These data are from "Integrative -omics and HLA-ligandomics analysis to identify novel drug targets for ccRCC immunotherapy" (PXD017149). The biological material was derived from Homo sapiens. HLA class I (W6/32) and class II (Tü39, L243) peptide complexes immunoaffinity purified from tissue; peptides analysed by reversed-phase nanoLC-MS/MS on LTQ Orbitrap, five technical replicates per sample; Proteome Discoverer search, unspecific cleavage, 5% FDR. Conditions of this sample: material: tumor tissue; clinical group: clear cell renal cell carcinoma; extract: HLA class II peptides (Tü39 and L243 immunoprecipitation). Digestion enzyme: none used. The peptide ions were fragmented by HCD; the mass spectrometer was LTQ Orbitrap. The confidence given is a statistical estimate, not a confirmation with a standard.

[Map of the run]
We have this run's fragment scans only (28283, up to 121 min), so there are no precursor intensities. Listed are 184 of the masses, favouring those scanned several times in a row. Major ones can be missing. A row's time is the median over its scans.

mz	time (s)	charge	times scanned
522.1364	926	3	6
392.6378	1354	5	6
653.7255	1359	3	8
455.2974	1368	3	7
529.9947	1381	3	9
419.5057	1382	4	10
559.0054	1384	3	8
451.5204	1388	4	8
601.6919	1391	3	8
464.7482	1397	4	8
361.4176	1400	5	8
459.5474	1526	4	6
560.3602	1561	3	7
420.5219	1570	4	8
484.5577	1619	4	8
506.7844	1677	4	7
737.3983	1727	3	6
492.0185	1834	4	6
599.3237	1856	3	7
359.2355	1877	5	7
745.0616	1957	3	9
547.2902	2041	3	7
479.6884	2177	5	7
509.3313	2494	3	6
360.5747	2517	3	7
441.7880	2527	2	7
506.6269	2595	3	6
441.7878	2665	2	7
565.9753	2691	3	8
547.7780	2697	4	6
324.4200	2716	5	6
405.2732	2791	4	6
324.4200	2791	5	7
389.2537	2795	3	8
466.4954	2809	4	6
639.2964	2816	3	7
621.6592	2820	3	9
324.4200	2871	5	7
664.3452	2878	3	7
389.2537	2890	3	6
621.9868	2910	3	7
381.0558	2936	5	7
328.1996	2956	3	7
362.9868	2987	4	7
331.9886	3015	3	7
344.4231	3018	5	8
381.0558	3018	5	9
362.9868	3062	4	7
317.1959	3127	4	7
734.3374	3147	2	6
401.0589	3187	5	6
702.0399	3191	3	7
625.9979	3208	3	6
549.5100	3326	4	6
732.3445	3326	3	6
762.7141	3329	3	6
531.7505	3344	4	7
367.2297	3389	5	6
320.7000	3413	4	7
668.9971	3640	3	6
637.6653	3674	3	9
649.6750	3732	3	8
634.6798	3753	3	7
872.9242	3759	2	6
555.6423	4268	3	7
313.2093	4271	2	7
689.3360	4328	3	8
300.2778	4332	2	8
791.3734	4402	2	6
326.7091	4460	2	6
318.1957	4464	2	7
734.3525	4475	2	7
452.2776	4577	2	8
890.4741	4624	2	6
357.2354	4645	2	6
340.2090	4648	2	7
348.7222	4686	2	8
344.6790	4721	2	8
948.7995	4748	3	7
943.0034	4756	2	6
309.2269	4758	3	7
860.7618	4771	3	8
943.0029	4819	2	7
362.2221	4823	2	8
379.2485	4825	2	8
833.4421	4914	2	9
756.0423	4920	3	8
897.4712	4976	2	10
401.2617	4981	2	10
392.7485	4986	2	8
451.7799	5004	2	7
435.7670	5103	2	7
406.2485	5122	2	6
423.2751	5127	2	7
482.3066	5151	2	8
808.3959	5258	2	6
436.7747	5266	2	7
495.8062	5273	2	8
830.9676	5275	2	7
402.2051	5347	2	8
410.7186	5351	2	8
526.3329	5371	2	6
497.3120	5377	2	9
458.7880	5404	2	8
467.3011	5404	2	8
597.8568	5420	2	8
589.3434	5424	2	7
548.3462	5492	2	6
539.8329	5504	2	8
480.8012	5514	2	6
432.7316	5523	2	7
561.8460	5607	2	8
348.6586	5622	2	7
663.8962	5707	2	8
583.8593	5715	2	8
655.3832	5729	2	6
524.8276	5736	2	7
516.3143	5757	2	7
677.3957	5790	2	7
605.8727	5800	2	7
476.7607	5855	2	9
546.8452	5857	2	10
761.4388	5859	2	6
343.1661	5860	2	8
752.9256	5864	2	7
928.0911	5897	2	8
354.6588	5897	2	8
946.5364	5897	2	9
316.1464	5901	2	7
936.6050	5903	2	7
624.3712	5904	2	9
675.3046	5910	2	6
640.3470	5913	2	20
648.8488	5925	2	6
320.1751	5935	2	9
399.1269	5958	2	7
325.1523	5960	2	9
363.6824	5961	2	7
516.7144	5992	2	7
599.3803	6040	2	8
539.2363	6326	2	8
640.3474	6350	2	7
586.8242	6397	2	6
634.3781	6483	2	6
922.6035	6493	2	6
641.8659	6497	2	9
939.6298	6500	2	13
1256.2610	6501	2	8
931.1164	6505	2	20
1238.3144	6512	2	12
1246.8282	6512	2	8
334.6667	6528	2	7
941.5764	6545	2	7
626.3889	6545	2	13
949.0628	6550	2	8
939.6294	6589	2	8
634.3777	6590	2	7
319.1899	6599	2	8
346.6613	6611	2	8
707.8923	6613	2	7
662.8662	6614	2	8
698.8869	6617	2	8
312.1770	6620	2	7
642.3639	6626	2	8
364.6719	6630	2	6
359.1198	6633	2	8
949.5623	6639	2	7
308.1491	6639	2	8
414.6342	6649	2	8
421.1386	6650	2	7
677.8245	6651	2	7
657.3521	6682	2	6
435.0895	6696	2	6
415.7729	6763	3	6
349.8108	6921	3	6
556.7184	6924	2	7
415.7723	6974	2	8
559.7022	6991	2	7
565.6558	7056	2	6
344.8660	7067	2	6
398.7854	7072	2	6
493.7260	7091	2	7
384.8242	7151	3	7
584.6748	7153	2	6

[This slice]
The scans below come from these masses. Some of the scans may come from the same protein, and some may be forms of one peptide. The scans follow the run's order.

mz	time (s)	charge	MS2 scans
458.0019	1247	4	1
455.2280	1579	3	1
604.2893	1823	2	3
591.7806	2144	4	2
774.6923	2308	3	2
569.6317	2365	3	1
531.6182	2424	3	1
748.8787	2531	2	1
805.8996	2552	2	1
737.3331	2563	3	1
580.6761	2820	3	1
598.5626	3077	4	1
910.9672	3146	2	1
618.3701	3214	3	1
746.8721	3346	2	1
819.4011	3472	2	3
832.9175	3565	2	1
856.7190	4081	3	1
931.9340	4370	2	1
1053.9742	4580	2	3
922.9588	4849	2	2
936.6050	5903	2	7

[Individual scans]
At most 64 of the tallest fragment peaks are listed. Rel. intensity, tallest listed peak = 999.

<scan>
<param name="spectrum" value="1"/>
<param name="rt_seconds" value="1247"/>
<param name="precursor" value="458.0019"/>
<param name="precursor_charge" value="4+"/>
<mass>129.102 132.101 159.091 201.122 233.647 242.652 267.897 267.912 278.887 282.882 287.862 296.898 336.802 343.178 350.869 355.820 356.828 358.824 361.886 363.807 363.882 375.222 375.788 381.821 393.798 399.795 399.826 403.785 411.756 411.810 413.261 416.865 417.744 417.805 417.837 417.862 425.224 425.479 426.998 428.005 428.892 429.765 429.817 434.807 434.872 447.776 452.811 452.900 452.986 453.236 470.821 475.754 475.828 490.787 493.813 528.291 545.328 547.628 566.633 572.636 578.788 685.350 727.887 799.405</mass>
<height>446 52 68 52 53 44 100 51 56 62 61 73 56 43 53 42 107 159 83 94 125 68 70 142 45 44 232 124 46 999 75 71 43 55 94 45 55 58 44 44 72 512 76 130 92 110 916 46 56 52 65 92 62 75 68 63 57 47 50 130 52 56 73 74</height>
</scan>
Suggested sequence: RQKAEADKNDKAVKDL (good, 90%)
Fragment matches: b3 (413.26), b7 (799.41), b13^2 (727.89), b11^3 (428.89), y3 (375.22), b14^3 (528.29), y5 (545.33), b4-18^2 (233.65), y1 (132.10), b10^2 (578.79), b15^3 (566.63), b4^2 (242.65)

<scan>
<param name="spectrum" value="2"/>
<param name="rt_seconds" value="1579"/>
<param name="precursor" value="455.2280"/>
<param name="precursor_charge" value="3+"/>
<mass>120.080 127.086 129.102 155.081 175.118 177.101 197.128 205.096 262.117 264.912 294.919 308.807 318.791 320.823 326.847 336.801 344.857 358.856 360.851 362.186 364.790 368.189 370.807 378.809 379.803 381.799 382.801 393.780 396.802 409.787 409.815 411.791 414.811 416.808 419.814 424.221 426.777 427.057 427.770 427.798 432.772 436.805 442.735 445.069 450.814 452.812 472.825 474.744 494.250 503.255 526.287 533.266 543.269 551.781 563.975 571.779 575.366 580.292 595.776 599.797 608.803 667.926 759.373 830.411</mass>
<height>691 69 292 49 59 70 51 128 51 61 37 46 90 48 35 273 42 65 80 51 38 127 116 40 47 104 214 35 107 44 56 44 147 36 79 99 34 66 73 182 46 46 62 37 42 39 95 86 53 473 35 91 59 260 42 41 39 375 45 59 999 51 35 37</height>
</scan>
Suggested sequence: FGGPGTASRPSSSR (firm, 99%)
Fragment matches: y13^2 (608.80), F immonium (120.08), y10^2 (503.26), y12^2 (580.29), y11^2 (551.78), b2 (205.10), y11^3 (368.19), y8^2 (424.22), y5 (533.27), y9^2 (474.74), a2 (177.10), internal GP-28 (127.09), y13-18^2 (599.80), y11-17^2 (543.27), y1 (175.12), y10-18^2 (494.25), b3 (262.12), internal GP (155.08), y12-17^2 (571.78), y8-17 (830.41), y7-17 (759.37)

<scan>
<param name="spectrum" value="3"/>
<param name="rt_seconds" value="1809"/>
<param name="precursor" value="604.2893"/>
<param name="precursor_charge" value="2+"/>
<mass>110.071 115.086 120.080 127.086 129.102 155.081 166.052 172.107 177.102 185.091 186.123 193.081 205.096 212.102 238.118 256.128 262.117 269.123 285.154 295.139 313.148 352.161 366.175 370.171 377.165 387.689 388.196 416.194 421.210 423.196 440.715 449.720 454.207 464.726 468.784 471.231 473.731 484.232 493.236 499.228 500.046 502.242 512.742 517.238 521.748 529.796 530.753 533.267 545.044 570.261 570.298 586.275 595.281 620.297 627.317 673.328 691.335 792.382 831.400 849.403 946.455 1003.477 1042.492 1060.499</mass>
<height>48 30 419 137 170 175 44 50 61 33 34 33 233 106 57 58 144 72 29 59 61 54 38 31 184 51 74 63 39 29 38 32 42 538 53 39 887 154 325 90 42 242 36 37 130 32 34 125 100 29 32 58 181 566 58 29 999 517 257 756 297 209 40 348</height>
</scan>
Compared with scan 2, this peptide measures about 156.10 Da lighter. Shared peaks include scan 2's b2 and b3. Shifted by that mass, divided by the ion's charge: that scan's y5 to 377.17 (y4 here), y11^2 to 473.73 (y10^2 here), y12^2 to 502.24 (y11^2 here), y13^2 to 530.75 (y12^2 here).
Suggested sequence: FGGPGTASRPSSS (firm, 99%)
Fragment matches: y7 (691.34), y10^2 (473.73), y9 (849.40), y6 (620.30), y10-18^2 (464.73), y8 (792.38), F immonium (120.08), y12 (1060.50), y11-18^2 (493.24), y10 (946.46), b9 (831.40), y11^2 (502.24), b2 (205.10), y11 (1003.48), y4 (377.17), parent-18^2 (595.28), internal GP (155.08), b3 (262.12), internal GP-28 (127.09), y12-18^2 (521.75), y5 (533.27), internal GGP (212.10), b6-18 (499.23), a5 (388.20), internal GGPG (269.12), b5 (416.19), a2 (177.10), internal GPGT (313.15), internal PGT (256.13), internal PGT-18 (238.12), y8-18^2 (387.69), y12-18 (1042.49), b6 (517.24), y12^2 (530.75), internal PS (185.09), y2 (193.08), internal PGTASR (570.30), b7-18 (570.26), y7-18 (673.33)

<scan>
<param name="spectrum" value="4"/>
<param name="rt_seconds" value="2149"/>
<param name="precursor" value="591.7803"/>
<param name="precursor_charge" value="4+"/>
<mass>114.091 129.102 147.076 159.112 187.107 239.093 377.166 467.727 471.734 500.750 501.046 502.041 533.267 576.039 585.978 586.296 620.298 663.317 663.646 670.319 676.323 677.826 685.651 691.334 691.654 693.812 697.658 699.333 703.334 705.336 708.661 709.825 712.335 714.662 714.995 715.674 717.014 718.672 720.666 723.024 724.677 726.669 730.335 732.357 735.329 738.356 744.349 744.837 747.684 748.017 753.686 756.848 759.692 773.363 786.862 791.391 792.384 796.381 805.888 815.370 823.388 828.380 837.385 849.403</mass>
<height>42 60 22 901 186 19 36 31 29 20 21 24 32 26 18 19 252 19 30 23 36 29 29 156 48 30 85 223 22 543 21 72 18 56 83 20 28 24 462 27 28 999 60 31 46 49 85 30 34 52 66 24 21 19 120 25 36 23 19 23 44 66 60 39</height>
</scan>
Against scan 3, the neutral mass is about 1156.53 Da heavier. Shared peaks include that scan's y4, y5, y6, y7, y8 and y9.
Suggested sequence: SVSSSSYRRM(+15.99)FGGPGTASRPSSS (firm, 99%)
Fragment matches: y21^3 (726.67), a2 (159.11), y6 (620.30), b2 (187.11), y7 (691.33), b15^2 (786.86), y20^3 (697.66), b13^2 (709.83), b22^3 (753.69), b16-18^2 (828.38), b16^2 (837.39), y9 (849.40), y8 (792.38), y4 (377.17), y5 (533.27), b19^3 iso1 (663.65), b21^3 (724.68), y22^3 (759.69), b19^3 (663.32)

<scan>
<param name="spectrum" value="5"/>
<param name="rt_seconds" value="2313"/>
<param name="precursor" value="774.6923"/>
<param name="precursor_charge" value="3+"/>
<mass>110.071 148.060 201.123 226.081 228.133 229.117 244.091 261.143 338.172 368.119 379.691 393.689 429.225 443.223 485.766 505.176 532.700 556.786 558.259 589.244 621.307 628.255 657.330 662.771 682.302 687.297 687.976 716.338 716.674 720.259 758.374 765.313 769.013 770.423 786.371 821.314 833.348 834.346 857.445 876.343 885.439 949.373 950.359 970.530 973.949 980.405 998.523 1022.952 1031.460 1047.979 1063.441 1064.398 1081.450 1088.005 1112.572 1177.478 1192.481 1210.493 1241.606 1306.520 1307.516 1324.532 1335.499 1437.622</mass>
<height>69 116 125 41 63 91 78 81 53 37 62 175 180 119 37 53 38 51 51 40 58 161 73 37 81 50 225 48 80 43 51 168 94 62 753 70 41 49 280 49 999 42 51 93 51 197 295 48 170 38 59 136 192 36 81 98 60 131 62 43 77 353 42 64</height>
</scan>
Suggested sequence: VETRDGQVINETSQHHDDLE (firm, 99%)
Fragment matches: b8 (885.44), b7 (786.37), y11 (1324.53), b9 (998.52), a8 (857.45), y8 (980.41), y9 (1081.45), b7^2 (393.69), b18^2 (1031.46), y6 (765.31), y5 (628.26), y10 (1210.49), a2 (201.12), b8^2 (443.22), y1 (148.06), parent-17^3 (769.01), a9 (970.53), b2 (229.12), b10 (1112.57), y2 (261.14), internal NE (244.09), y11-17 (1307.52), H immonium (110.07), y12 (1437.62), internal QV (228.13), b11 (1241.61), y10-18 (1192.48), y9-18 (1063.44), b11^2 (621.31), internal HHDD (505.18), b17^2 (973.95), b10^2 (556.79), a7 (758.37), y7-17 (876.34), b18-17^2 (1022.95), y11-18 (1306.52), internal NE-18 (226.08), y11^2 (662.77), internal HDD (368.12), b19^2 (1088.01)

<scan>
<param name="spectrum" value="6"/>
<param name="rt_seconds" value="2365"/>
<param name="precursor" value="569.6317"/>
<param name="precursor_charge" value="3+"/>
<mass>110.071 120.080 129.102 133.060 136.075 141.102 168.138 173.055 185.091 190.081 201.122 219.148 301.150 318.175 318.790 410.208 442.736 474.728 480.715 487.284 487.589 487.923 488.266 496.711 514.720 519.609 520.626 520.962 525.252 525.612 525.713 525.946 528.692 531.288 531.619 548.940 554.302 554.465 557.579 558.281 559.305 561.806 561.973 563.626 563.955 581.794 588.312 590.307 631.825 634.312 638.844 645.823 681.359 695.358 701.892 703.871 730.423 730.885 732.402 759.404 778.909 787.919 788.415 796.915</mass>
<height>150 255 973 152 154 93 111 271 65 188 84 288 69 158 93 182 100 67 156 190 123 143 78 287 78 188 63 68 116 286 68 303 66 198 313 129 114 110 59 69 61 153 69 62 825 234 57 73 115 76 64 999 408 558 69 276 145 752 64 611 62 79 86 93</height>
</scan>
Suggested sequence: DLYRRDETIQVKGN (firm, 99%)
Fragment matches: b10^2 (645.82), parent-17^3 (563.96), y12-18^2 (730.89), b12^2 (759.40), b11^2 (695.36), y13^3 iso1 (531.62), y2-17 (173.06), b9^2 (581.79), y13^3 (531.29), y2 (190.08), b6^2 (410.21), y3 (318.18), Y immonium (136.08), y1 (133.06), b8^2 (525.25), b13^2 iso1 (788.42), a2 (201.12), b13^2 (787.92), y3-17 (301.15), b7^2 (474.73), b13-18^2 (778.91), parent-18^3 (563.63)

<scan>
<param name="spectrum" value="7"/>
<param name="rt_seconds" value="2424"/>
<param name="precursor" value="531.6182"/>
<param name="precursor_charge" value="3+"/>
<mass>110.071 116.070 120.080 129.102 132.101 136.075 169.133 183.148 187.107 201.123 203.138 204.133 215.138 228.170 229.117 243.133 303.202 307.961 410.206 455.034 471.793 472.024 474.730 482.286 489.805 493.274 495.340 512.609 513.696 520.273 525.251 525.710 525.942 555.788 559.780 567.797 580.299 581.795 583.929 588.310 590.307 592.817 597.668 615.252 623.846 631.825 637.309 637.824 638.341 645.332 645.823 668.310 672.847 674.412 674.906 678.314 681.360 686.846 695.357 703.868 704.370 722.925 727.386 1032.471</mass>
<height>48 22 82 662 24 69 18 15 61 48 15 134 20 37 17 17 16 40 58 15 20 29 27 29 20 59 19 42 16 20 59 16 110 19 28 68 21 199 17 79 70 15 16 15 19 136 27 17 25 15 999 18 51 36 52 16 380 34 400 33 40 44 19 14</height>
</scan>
Against scan 6, the neutral mass is about 114.04 Da lighter. The peaks in common include that scan's b6^2, b7^2, b8^2, b9^2, b10^2 and b11^2. Moved by the same mass, divided by the ion's charge: that scan's y3 to 204.13 (y2 here), y13^3 to 493.27 (y12^3 here).
Suggested sequence: DLYRRDETIQVKG (firm, 99%)
Fragment matches: b10^2 (645.82), b11^2 (695.36), b9^2 (581.80), y2 (204.13), parent-17^3 (525.94), Y immonium (136.08), y2-17 (187.11), y12^3 (493.27), b8^2 (525.25), b6^2 (410.21), a2 (201.12), internal VK (228.17), b11-17^2 (686.85), b7^2 (474.73), b10-17^2 (637.31), internal TI (215.14), b2 (229.12), y3 (303.20), y10-17^2 (592.82), b8-17 (1032.47)

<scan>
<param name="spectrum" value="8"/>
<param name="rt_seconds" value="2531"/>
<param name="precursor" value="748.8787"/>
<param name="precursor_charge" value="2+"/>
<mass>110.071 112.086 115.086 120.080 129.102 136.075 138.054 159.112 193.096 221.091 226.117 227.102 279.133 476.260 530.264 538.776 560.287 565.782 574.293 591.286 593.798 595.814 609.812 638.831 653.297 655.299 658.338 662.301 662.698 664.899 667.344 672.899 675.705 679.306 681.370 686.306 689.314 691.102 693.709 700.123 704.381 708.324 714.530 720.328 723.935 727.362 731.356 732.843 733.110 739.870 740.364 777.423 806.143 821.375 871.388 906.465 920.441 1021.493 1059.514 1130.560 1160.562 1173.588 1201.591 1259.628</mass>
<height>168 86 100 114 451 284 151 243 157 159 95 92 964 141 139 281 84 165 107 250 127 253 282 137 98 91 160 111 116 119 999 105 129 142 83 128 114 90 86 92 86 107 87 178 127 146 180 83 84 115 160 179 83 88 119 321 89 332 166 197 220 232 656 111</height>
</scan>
Suggested sequence: GYVRDETVRAAPY (firm, 99%)
Fragment matches: y2 (279.13), b11-17 (1201.59), y9 (1021.49), y8 (906.47), Y immonium (136.08), b11^2 (609.81), b9^2 (538.78), b5 (591.29), y10-17 (1160.56), b10-17 (1130.56), y7 (777.42), b6 (720.33), b9-17 (1059.51), b10-17^2 (565.78), parent-17^2 (740.36), b12^2 (658.34), b2 (221.09), a2 (193.10), b4 (476.26), b9-17^2 (530.26), y11^2 (638.83), parent-18^2 (739.87), y11-17 (1259.63), b10^2 (574.29), b8 (920.44), b7 (821.38), R-17 immonium (112.09)

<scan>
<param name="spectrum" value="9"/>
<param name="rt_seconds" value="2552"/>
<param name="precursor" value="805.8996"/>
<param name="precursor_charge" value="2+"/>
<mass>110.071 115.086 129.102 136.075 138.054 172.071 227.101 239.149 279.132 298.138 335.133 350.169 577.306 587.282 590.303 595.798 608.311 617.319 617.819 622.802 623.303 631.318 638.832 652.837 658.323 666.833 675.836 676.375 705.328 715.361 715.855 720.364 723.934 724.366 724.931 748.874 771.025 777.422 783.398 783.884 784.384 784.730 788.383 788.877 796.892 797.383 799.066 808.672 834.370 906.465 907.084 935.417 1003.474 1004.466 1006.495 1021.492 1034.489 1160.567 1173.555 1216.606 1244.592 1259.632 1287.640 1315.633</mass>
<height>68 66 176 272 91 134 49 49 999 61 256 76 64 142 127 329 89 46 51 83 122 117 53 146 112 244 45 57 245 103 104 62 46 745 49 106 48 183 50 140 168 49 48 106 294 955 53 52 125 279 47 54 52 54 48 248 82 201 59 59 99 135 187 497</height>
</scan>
Against scan 8, the neutral mass is about 114.04 Da heavier. Shared peaks include that scan's y2, y7, y8, y9 and y11^2. Moved by the same mass: scan 8's b2 to 335.13 (b3 here), b4 to 590.30 (b5 here), b5 to 705.33 (b6 here), b6 to 834.37 (b7 here), b7 to 935.42 (b8 here).
Suggested sequence: NGYVRDETVRAAPY (firm, 99%)
Fragment matches: y2 (279.13), parent-17^2 (797.38), b12-17 (1315.63), b10^2 (595.80), parent-18^2 (796.89), y8 (906.47), Y immonium (136.08), b3 (335.13), y9 (1021.49), b6 (705.33), b12^2 (666.83), y10-17 (1160.57), y7 (777.42), b10-17^2 (587.28), y11-17 (1259.63), b2 (172.07), b5 (590.30), b7 (834.37), b11-17^2 iso1 (623.30), b11^2 (631.32), b12-17^2 (658.32), y13^2 (748.87), b13^2 (715.36), b11-17 (1244.59), b11-17^2 (622.80), b9 (1034.49), y3 (350.17), y5 (577.31), y12^2 (720.36), b10-17 (1173.56), y6 (676.38), y9-17 (1004.47), b8 (935.42), y11^2 (638.83), y9-18 (1003.47), a9 (1006.50)

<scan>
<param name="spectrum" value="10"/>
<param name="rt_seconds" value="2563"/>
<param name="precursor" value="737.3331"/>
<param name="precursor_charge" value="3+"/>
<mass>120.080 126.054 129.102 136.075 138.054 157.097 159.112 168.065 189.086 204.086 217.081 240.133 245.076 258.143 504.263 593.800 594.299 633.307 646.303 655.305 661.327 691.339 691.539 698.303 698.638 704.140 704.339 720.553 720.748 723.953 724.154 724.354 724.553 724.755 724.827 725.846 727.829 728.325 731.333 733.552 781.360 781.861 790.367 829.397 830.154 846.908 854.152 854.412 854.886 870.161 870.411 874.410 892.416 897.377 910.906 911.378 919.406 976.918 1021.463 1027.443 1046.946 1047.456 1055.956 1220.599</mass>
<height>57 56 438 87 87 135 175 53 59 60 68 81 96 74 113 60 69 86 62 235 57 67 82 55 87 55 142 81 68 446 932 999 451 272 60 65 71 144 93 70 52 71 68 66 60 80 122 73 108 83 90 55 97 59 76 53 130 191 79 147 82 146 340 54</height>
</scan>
Suggested sequence: VGTDEEEETAKESTAEKDEL (firm, 99%)
Fragment matches: a2 (129.10), y19^2 (1055.96), y17^2 (976.92), y18^2 (1027.44), y19-18^2 iso1 (1047.46), y6 (704.34), b2 (157.10), y16^2 (919.41), y4 (504.26), y15^2 (854.89), y8 (892.42), parent-18^3 (731.33), y5 (633.31), y19-18^2 (1046.95), b3-18 (240.13), y9 (1021.46), b3 (258.14), y14-17^2 (781.86), y14^2 (790.37), y13^2 (725.85), y12^2 (661.33), y8-18 (874.41), y11 (1220.60), y14-18^2 (781.36)

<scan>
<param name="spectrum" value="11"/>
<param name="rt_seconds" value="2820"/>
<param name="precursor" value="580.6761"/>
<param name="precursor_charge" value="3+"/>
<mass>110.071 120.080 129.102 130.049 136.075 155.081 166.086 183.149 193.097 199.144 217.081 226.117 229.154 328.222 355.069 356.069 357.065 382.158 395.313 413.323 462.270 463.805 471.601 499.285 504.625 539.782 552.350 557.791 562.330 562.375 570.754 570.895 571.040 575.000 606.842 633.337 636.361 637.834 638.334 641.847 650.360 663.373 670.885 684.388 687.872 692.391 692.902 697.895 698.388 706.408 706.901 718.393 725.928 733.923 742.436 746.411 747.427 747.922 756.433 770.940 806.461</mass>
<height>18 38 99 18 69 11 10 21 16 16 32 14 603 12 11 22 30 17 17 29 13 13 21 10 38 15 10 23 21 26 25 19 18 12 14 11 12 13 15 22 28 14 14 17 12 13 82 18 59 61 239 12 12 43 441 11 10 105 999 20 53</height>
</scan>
Suggested sequence: KAVRVSTEANRSIVPI (good, 90%)
Fragment matches: b14^2 (756.43), y2 (229.15), b13^2 (706.90), b14-17^2 (747.92), b13-17^2 (698.39), y15^2 (806.46), b12^2 (650.36), b12-17^2 (641.85), y14^2 (770.94), b13-18^2 (697.90), b11^2 (606.84), parent-17^3 (575.00), y3 (328.22), b14-18^2 (747.43)

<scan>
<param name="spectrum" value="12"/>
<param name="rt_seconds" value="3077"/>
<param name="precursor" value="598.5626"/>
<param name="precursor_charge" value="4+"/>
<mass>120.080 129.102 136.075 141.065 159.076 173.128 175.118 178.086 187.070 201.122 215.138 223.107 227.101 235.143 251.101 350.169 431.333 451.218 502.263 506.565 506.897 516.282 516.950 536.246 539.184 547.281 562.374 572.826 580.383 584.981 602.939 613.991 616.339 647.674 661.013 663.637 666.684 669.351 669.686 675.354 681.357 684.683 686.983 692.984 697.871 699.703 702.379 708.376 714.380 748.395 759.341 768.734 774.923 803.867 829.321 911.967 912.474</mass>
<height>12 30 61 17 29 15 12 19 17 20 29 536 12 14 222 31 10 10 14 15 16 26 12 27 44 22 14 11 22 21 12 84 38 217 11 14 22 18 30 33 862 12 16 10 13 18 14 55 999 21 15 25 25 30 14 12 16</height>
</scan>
Suggested sequence: SYVTTSTRTYSLGSALRPSTSR (firm, 99%)
Fragment matches: y20^3 (714.38), y19^3 (681.36), a2 (223.11), b2 (251.10), y18^3 (647.67), y17^3 (613.99), Y immonium (136.08), y12^2 (616.34), b3 (350.17), internal SA (159.08), y10^2 (516.28), y21^3 (768.73), y5 (547.28), y14^2 (748.40), y16^3 (584.98), internal VT (201.12), internal SA-18 (141.07), y17-17^2 iso1 (912.47), internal VT-28 (173.13), y13^2 (697.87), y17-17^2 (911.97), y1 (175.12), y11^2 (572.83), b4 (451.22)

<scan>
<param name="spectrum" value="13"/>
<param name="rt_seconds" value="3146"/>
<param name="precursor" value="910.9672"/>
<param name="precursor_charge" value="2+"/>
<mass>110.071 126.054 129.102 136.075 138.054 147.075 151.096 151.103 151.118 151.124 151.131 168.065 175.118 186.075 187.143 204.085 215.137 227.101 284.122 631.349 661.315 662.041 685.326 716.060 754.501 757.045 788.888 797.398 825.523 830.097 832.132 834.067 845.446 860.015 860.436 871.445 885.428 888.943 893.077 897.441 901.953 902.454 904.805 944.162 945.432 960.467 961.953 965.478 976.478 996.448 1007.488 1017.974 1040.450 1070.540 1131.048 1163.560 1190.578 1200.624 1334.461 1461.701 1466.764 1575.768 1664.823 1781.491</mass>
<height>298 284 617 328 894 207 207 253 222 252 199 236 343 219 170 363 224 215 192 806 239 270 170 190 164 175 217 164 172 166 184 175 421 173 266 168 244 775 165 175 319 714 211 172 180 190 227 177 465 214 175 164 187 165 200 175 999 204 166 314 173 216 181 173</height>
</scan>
Suggested sequence: TLQSFRQDVDNASLAR (good, 90%)
Fragment matches: b10 (1190.58), y6 (631.35), parent-17^2 (902.45), b8 (976.48), y8 (845.45), y1 (175.12), parent-18^2 (901.95), y13-17 (1461.70), y15^2 (860.44), b2 (215.14), b14 (1575.77), y9 (960.47), a2 (187.14)

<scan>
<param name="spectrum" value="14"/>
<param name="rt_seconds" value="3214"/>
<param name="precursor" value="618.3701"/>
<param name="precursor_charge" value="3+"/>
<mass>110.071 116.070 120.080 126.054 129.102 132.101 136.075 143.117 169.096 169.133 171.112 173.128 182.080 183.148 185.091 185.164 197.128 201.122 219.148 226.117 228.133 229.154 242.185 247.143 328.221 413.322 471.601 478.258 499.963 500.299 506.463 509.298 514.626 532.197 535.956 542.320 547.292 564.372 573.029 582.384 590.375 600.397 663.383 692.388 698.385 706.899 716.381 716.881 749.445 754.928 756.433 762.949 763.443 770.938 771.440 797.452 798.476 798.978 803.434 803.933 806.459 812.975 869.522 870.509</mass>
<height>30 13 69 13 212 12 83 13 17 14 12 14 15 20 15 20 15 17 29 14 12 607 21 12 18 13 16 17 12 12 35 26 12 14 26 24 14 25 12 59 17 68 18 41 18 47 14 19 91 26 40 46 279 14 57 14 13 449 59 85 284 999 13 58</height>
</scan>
Compared with scan 11, the neutral mass is about 113.08 Da heavier. Recurring here: that scan's y2, y3, y14^2 and y15^2. Moved by the same mass, divided by the ion's charge: that scan's b11^2 to 663.38 (b12^2 here), b12^2 to 706.90 (b13^2 here), b13^2 to 763.44 (b14^2 here), b14^2 to 812.98 (b15^2 here).
Suggested sequence: LKAVRVSTEANRSIVPI (firm, 99%)
Fragment matches: b15^2 (812.98), y2 (229.15), y15^2 (806.46), b14^2 (763.44), y16^2 (870.51), b13^2 (706.90), b14-17^2 (754.93), b2 (242.19), b12^2 (663.38), y3 (328.22), b13-17^2 (698.39), internal SI (201.12), internal VP (197.13), internal SI-28 (173.13), y15-18^2 (797.45), y14^2 (770.94), internal VP-28 (169.13), internal AV-28 (143.12), y7 (798.48), y8 (869.52), y1 (132.10), internal AV (171.11)

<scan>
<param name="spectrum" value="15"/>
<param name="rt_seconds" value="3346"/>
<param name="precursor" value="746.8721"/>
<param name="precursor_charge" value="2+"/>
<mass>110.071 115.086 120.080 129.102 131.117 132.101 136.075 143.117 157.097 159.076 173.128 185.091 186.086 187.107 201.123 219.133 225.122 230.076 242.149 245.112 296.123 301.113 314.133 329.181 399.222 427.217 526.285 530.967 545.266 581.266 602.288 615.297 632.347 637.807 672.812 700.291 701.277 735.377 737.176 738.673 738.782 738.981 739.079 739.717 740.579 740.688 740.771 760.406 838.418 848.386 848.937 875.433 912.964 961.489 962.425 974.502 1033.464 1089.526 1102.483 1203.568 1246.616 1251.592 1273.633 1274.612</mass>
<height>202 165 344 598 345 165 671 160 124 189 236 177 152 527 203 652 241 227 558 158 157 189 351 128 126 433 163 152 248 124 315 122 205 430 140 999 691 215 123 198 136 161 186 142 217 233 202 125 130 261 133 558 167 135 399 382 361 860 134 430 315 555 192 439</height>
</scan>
Suggested sequence: LQSFRQDVDNASL (firm, 99%)
Fragment matches: b9 (1089.53), y2 (219.13), b2 (242.15), b7 (875.43), y11 (1251.59), b11 (1274.61), b11^2 (637.81), b10 (1203.57), b8 (974.50), F immonium (120.08), a11 (1246.62), b10^2 (602.29), b9^2 (545.27), b2-17 (225.12), b5 (632.35), y2-18 (201.12), internal DNA (301.11), y1 (132.10), b12-17^2 (672.81), b3 (329.18), b6 (760.41)

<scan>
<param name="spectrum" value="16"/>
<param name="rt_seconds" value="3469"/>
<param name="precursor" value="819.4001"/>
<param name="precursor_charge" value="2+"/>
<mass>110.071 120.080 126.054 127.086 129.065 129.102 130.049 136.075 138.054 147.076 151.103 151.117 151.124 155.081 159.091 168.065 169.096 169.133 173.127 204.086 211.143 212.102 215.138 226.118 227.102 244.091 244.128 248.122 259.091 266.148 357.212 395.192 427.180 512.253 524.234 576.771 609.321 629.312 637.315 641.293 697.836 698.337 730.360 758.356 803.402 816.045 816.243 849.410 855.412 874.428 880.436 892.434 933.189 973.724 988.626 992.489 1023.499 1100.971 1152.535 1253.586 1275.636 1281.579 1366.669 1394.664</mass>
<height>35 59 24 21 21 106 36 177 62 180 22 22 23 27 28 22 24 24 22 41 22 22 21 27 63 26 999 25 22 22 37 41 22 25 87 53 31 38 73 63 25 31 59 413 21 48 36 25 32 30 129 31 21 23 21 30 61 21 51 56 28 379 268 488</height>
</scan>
Suggested sequence: TGGRAWEPPAEELPQ (firm, 99%)
Fragment matches: y2 (244.13), b13 (1394.66), b7 (758.36), b12 (1281.58), a13 (1366.67), y1 (147.08), y8 (880.44), internal PPAEE (524.23), internal PPAEEL (637.32), b12^2 (641.29), y2-17 (227.10), b10 (1023.50), a7 (730.36), a12 (1253.59), b11^2 (576.77), b11 (1152.54), internal EPPA (395.19), b6 (629.31), y3 (357.21), y1-17 (130.05), b8 (855.41), b13^2 iso1 (698.34), W immonium (159.09), y2-18 (226.12), b13^2 (697.84), b10^2 (512.25), internal PA (169.10), internal EE (259.09), internal LP (211.14), internal PPA (266.15), internal PAEE (427.18), y1-18 (129.07)

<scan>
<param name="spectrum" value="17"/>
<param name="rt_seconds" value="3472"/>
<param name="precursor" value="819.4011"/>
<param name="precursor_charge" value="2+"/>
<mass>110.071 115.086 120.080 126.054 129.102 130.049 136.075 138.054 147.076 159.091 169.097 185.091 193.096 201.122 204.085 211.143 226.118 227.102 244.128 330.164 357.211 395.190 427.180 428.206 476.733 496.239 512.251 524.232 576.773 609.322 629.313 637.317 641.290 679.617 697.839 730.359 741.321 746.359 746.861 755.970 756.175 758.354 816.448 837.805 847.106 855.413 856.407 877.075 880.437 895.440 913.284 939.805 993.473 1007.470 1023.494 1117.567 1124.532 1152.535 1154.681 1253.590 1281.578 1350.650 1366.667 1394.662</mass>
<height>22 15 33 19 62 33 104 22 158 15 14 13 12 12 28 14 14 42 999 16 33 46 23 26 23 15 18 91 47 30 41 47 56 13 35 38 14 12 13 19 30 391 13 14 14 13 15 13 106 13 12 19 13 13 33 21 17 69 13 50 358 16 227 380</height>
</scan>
The same precursor as scan 16 and at about the same time. The peaks in common include that scan's b12, b12^2, b13, b13^2, y1, y2, y3 and y8.
Suggested sequence: TGGRAWEPPAEELPQ (firm, 99%)
Fragment matches: y2 (244.13), b7 (758.35), b13 (1394.66), b12 (1281.58), a13 (1366.67), y1 (147.08), y8 (880.44), internal PPAEE (524.23), b11 (1152.54), b12^2 (641.29), a12 (1253.59), b11^2 (576.77), internal PPAEEL (637.32), internal EPPA (395.19), y2-17 (227.10), b6 (629.31), a7 (730.36), b13^2 (697.84), b10 (1023.49), y3 (357.21), y1-17 (130.05), b8^2 (428.21), internal PAEE (427.18), b9^2 (476.73), b10^2 (512.25), W immonium (159.09), y2-18 (226.12), internal PA (169.10), internal LP (211.14), b7-17 (741.32), b8 (855.41), b14^2 iso1 (746.86), b14^2 (746.36)

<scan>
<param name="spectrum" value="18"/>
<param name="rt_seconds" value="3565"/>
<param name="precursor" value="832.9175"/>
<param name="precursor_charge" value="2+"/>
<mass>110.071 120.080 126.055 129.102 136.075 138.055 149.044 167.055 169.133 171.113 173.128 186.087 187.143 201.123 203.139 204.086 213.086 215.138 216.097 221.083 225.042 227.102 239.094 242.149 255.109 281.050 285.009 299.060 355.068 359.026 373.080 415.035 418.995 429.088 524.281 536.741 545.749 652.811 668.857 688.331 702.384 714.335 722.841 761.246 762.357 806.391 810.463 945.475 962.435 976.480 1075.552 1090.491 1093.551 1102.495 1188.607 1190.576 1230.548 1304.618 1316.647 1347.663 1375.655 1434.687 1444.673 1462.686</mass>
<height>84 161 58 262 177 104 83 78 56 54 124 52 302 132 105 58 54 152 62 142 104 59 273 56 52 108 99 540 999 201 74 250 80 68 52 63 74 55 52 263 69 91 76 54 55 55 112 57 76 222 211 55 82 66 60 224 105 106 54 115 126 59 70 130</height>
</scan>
Relative to scan 13, the neutral mass is about 156.10 Da lighter. The peaks in common include scan 13's b2, b8 and b10.
Suggested sequence: TLQSFRQDVDNASLA (firm, 99%)
Fragment matches: a2 (187.14), b12^2 (688.33), b10 (1190.58), b8 (976.48), b9 (1075.55), F immonium (120.08), b2 (215.14), b13 (1462.69), b12 (1375.66), a12 (1347.66), b11 (1304.62), y2 (203.14), b13-18^2 (722.84), b13-18 (1444.67), a13 (1434.69), b11^2 (652.81)

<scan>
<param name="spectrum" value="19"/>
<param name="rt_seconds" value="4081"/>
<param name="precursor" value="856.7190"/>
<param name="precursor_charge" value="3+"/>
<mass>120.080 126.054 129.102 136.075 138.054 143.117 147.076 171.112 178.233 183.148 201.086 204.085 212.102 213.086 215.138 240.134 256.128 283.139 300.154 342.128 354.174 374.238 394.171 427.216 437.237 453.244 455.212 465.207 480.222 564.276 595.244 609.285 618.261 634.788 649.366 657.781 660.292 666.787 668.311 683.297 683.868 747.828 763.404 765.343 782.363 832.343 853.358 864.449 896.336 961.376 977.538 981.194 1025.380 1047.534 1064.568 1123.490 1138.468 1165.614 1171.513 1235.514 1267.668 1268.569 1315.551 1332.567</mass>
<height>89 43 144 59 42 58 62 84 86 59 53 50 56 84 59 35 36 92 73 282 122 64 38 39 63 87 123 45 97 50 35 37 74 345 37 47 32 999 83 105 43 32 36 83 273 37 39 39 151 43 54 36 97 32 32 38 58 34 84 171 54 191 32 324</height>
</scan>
Suggested sequence: AEEPNAAVPDEIPPLEGDEDASRM(+15.99) (good, 90%)
Fragment matches: y12^2 (666.79), y12-64^2 (634.79), y12 (1332.57), internal PDE (342.13), b8 (782.36), y12-64 (1268.57), y11 (1235.51), y8 (896.34), internal PDEI (455.21), internal PNAA (354.17), b7 (683.30), y9 (1025.38), y4 (480.22), internal PNA (283.14), internal PNAAV (453.24), internal AV (171.11), internal PD (213.09), y11-64 (1171.51), b8-17 (765.34), y11^2 (618.26), internal LEG (300.15), internal EIPP (437.24), y10 (1138.47), internal AV-28 (143.12), internal PN (212.10), b2 (201.09), y12-18^2 (657.78), y9-64 (961.38), b11 (1123.49), y8-64 (832.34), internal PPLEGD (609.29), y5 (595.24), y6-64 (660.29), y12-17 (1315.55)

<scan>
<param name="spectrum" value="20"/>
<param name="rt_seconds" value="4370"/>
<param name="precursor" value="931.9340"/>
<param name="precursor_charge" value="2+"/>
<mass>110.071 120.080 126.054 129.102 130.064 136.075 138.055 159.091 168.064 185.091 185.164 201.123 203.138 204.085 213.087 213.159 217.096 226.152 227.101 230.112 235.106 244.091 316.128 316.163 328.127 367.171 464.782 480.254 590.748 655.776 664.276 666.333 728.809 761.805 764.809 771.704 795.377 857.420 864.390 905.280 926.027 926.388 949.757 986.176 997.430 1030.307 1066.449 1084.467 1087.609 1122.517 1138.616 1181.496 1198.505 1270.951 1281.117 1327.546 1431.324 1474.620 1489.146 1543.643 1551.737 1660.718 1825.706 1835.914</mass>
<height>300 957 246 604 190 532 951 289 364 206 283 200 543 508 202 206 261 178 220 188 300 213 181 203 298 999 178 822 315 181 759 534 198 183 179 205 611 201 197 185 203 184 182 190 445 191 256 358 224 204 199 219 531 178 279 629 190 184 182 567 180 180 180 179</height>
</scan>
Suggested sequence: TQHIWESDSNEFSVIA (firm, 99%)
Fragment matches: b3 (367.17), F immonium (120.08), b4 (480.25), b11^2 (664.28), b11 (1327.55), b6 (795.38), b13-18 (1543.64), y2 (203.14), b5 (666.33), b10 (1198.51), b8 (997.43), b9 (1084.47), b10-18^2 (590.75), internal FS (235.11), H immonium (110.07), W immonium (159.09), internal VI-28 (185.16), internal FS-18 (217.10), b9-18 (1066.45), internal NE (244.09), internal VI (213.16), b2-17 (213.09), b12-18^2 (728.81), b7-18 (864.39), b2 (230.11), b12 (1474.62), internal WE (316.13), b14 (1660.72)

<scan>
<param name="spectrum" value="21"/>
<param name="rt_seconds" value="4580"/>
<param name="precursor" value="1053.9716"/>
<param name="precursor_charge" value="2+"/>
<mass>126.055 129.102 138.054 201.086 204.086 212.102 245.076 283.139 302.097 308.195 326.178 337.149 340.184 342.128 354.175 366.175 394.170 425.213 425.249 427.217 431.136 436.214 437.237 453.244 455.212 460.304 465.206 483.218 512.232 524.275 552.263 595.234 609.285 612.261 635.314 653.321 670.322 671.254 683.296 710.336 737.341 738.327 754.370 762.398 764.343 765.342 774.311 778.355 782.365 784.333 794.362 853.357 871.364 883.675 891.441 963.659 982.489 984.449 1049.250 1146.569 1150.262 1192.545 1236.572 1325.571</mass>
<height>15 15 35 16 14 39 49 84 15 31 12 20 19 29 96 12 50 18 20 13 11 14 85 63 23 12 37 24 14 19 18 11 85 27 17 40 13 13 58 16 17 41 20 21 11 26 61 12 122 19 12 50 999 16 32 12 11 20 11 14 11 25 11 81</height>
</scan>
Relative to scan 19, this peptide measures about 461.21 Da lighter. The peaks in common include scan 19's b2, b7 and b8. Shifted by that mass: that scan's y11 to 774.31 (y7 here), y12 to 871.36 (y8 here).
Suggested sequence: AEEPNAAVPDEIPPLEGDED (good, 90%)
Fragment matches: y8 (871.36), b8 (782.37), internal PNAA (354.18), internal EIPP (437.24), internal PPLEGD (609.29), internal PNA (283.14), y12 (1325.57), internal PNAAV (453.24), y7 (774.31), b7 (683.30), y8-18 (853.36), y2-18 (245.08), internal PN (212.10), internal IPP (308.20), internal PDE (342.13), b6 (612.26), b8-17 (765.34), internal PDEI (455.21), y9 (984.45), a8 (754.37), internal EIP (340.18), internal PDEIP (552.26), b2 (201.09), internal EGD (302.10), internal PLEGD (512.23), b6-17 (595.23), b12 (1236.57), internal EGDE (431.14)

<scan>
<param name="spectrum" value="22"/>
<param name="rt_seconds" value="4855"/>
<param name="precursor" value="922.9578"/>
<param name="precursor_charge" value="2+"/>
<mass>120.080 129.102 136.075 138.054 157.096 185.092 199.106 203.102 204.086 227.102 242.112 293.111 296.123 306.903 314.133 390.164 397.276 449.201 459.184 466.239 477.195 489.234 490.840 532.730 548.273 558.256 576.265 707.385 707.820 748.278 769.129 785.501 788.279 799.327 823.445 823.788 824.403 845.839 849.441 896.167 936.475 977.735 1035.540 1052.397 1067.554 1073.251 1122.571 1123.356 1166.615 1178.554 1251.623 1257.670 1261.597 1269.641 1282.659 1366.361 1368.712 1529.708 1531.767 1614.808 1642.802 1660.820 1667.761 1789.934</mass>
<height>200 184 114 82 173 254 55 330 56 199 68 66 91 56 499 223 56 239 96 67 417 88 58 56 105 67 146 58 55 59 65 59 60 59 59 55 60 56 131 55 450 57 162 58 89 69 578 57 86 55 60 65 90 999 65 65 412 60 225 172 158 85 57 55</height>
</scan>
Suggested sequence: SPEYVFSVSTFRELPS (firm, 99%)
Fragment matches: y11 (1269.64), y10 (1122.57), b3 (314.13), y8 (936.48), b4 (477.20), y12 (1368.71), y2 (203.10), b2 (185.09), a4 (449.20), y13 (1531.77), internal PEY (390.16), F immonium (120.08), internal PE (227.10), a2 (157.10), a14 (1614.81), y9 (1035.54), b14 (1642.80), b5 (576.27), y7 (849.44), Y immonium (136.08), a5 (548.27), b4-18 (459.18), b3-18 (296.12), internal PEYV (489.23), y14 (1660.82), b5-18 (558.26), internal EY (293.11), b13 (1529.71), y11-18 (1251.62), internal PE-28 (199.11)

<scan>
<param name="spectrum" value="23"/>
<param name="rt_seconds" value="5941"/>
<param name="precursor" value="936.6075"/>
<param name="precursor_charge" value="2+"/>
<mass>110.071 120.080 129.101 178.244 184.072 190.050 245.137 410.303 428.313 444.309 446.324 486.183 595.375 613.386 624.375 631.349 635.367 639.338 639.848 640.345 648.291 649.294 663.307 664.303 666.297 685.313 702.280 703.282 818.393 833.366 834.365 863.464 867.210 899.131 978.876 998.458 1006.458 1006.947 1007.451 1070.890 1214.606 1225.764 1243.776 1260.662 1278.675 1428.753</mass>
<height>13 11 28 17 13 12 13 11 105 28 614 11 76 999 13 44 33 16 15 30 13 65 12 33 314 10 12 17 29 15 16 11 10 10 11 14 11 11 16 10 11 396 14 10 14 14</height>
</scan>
Suggested sequence: unassigned

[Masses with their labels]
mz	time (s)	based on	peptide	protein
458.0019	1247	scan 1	RQKAEADKNDKAVKDL	HSP90AB1 (or a close relative)
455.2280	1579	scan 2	FGGPGTASRPSSSR	VIM
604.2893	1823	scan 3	FGGPGTASRPSSS	VIM
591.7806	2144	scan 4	SVSSSSYRRM(+15.99)FGGPGTASRPSSS	VIM
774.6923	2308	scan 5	VETRDGQVINETSQHHDDLE	VIM
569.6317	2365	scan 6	DLYRRDETIQVKGN	PDGFD
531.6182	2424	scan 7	DLYRRDETIQVKG	PDGFD
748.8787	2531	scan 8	GYVRDETVRAAPY	LCAT
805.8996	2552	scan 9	NGYVRDETVRAAPY	LCAT
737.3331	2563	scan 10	VGTDEEEETAKESTAEKDEL	HSP90B1
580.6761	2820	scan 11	KAVRVSTEANRSIVPI	RP2
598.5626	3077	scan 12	SYVTTSTRTYSLGSALRPSTSR	VIM
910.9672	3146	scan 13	TLQSFRQDVDNASLAR	VIM
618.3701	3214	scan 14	LKAVRVSTEANRSIVPI	RP2
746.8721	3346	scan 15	LQSFRQDVDNASL	VIM
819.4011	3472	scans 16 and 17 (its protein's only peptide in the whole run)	TGGRAWEPPAEELPQ	SPATA2L (rests on one peptide)
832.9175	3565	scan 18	TLQSFRQDVDNASLA	VIM
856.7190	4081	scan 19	AEEPNAAVPDEIPPLEGDEDASRM(+15.99)	HSP90AB1
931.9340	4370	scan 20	TQHIWESDSNEFSVIA	HSP90B1
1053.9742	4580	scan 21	AEEPNAAVPDEIPPLEGDED	HSP90AB1
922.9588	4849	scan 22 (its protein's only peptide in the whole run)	SPEYVFSVSTFRELPS	COL6A3 (rests on one peptide)
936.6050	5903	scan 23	unknown	-

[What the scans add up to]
- Scans 1, 19 and 21: 3 peptides of Heat shock protein HSP 90-beta (HSP90AB1, P08238). These scans cover residues 639-654 and 697-720 of its 724 residues. 1 of the peptides could also come from a close relative.
- Scans 2, 3, 4, 5, 12, 13, 15 and 18: 8 peptides of Vimentin (VIM, P08670). These scans cover residues 5-50, 202-217 and 447-466 of its 466 residues.
- Scans 6 and 7: 2 peptides of Platelet-derived growth factor D (PDGFD, Q9GZP0). These scans cover residues 48-61 of its 370 residues.
- Scans 8 and 9: 2 peptides of Phosphatidylcholine-sterol acyltransferase (LCAT, P04180). These scans cover residues 155-168 of its 440 residues.
- Scans 10 and 20: 2 peptides of Endoplasmin (HSP90B1, P14625). These scans cover residues 219-234 and 784-803 of its 803 residues.
- Scans 11 and 14: 2 peptides of Protein XRP2 (RP2, O75695). These scans cover residues 207-223 of its 350 residues.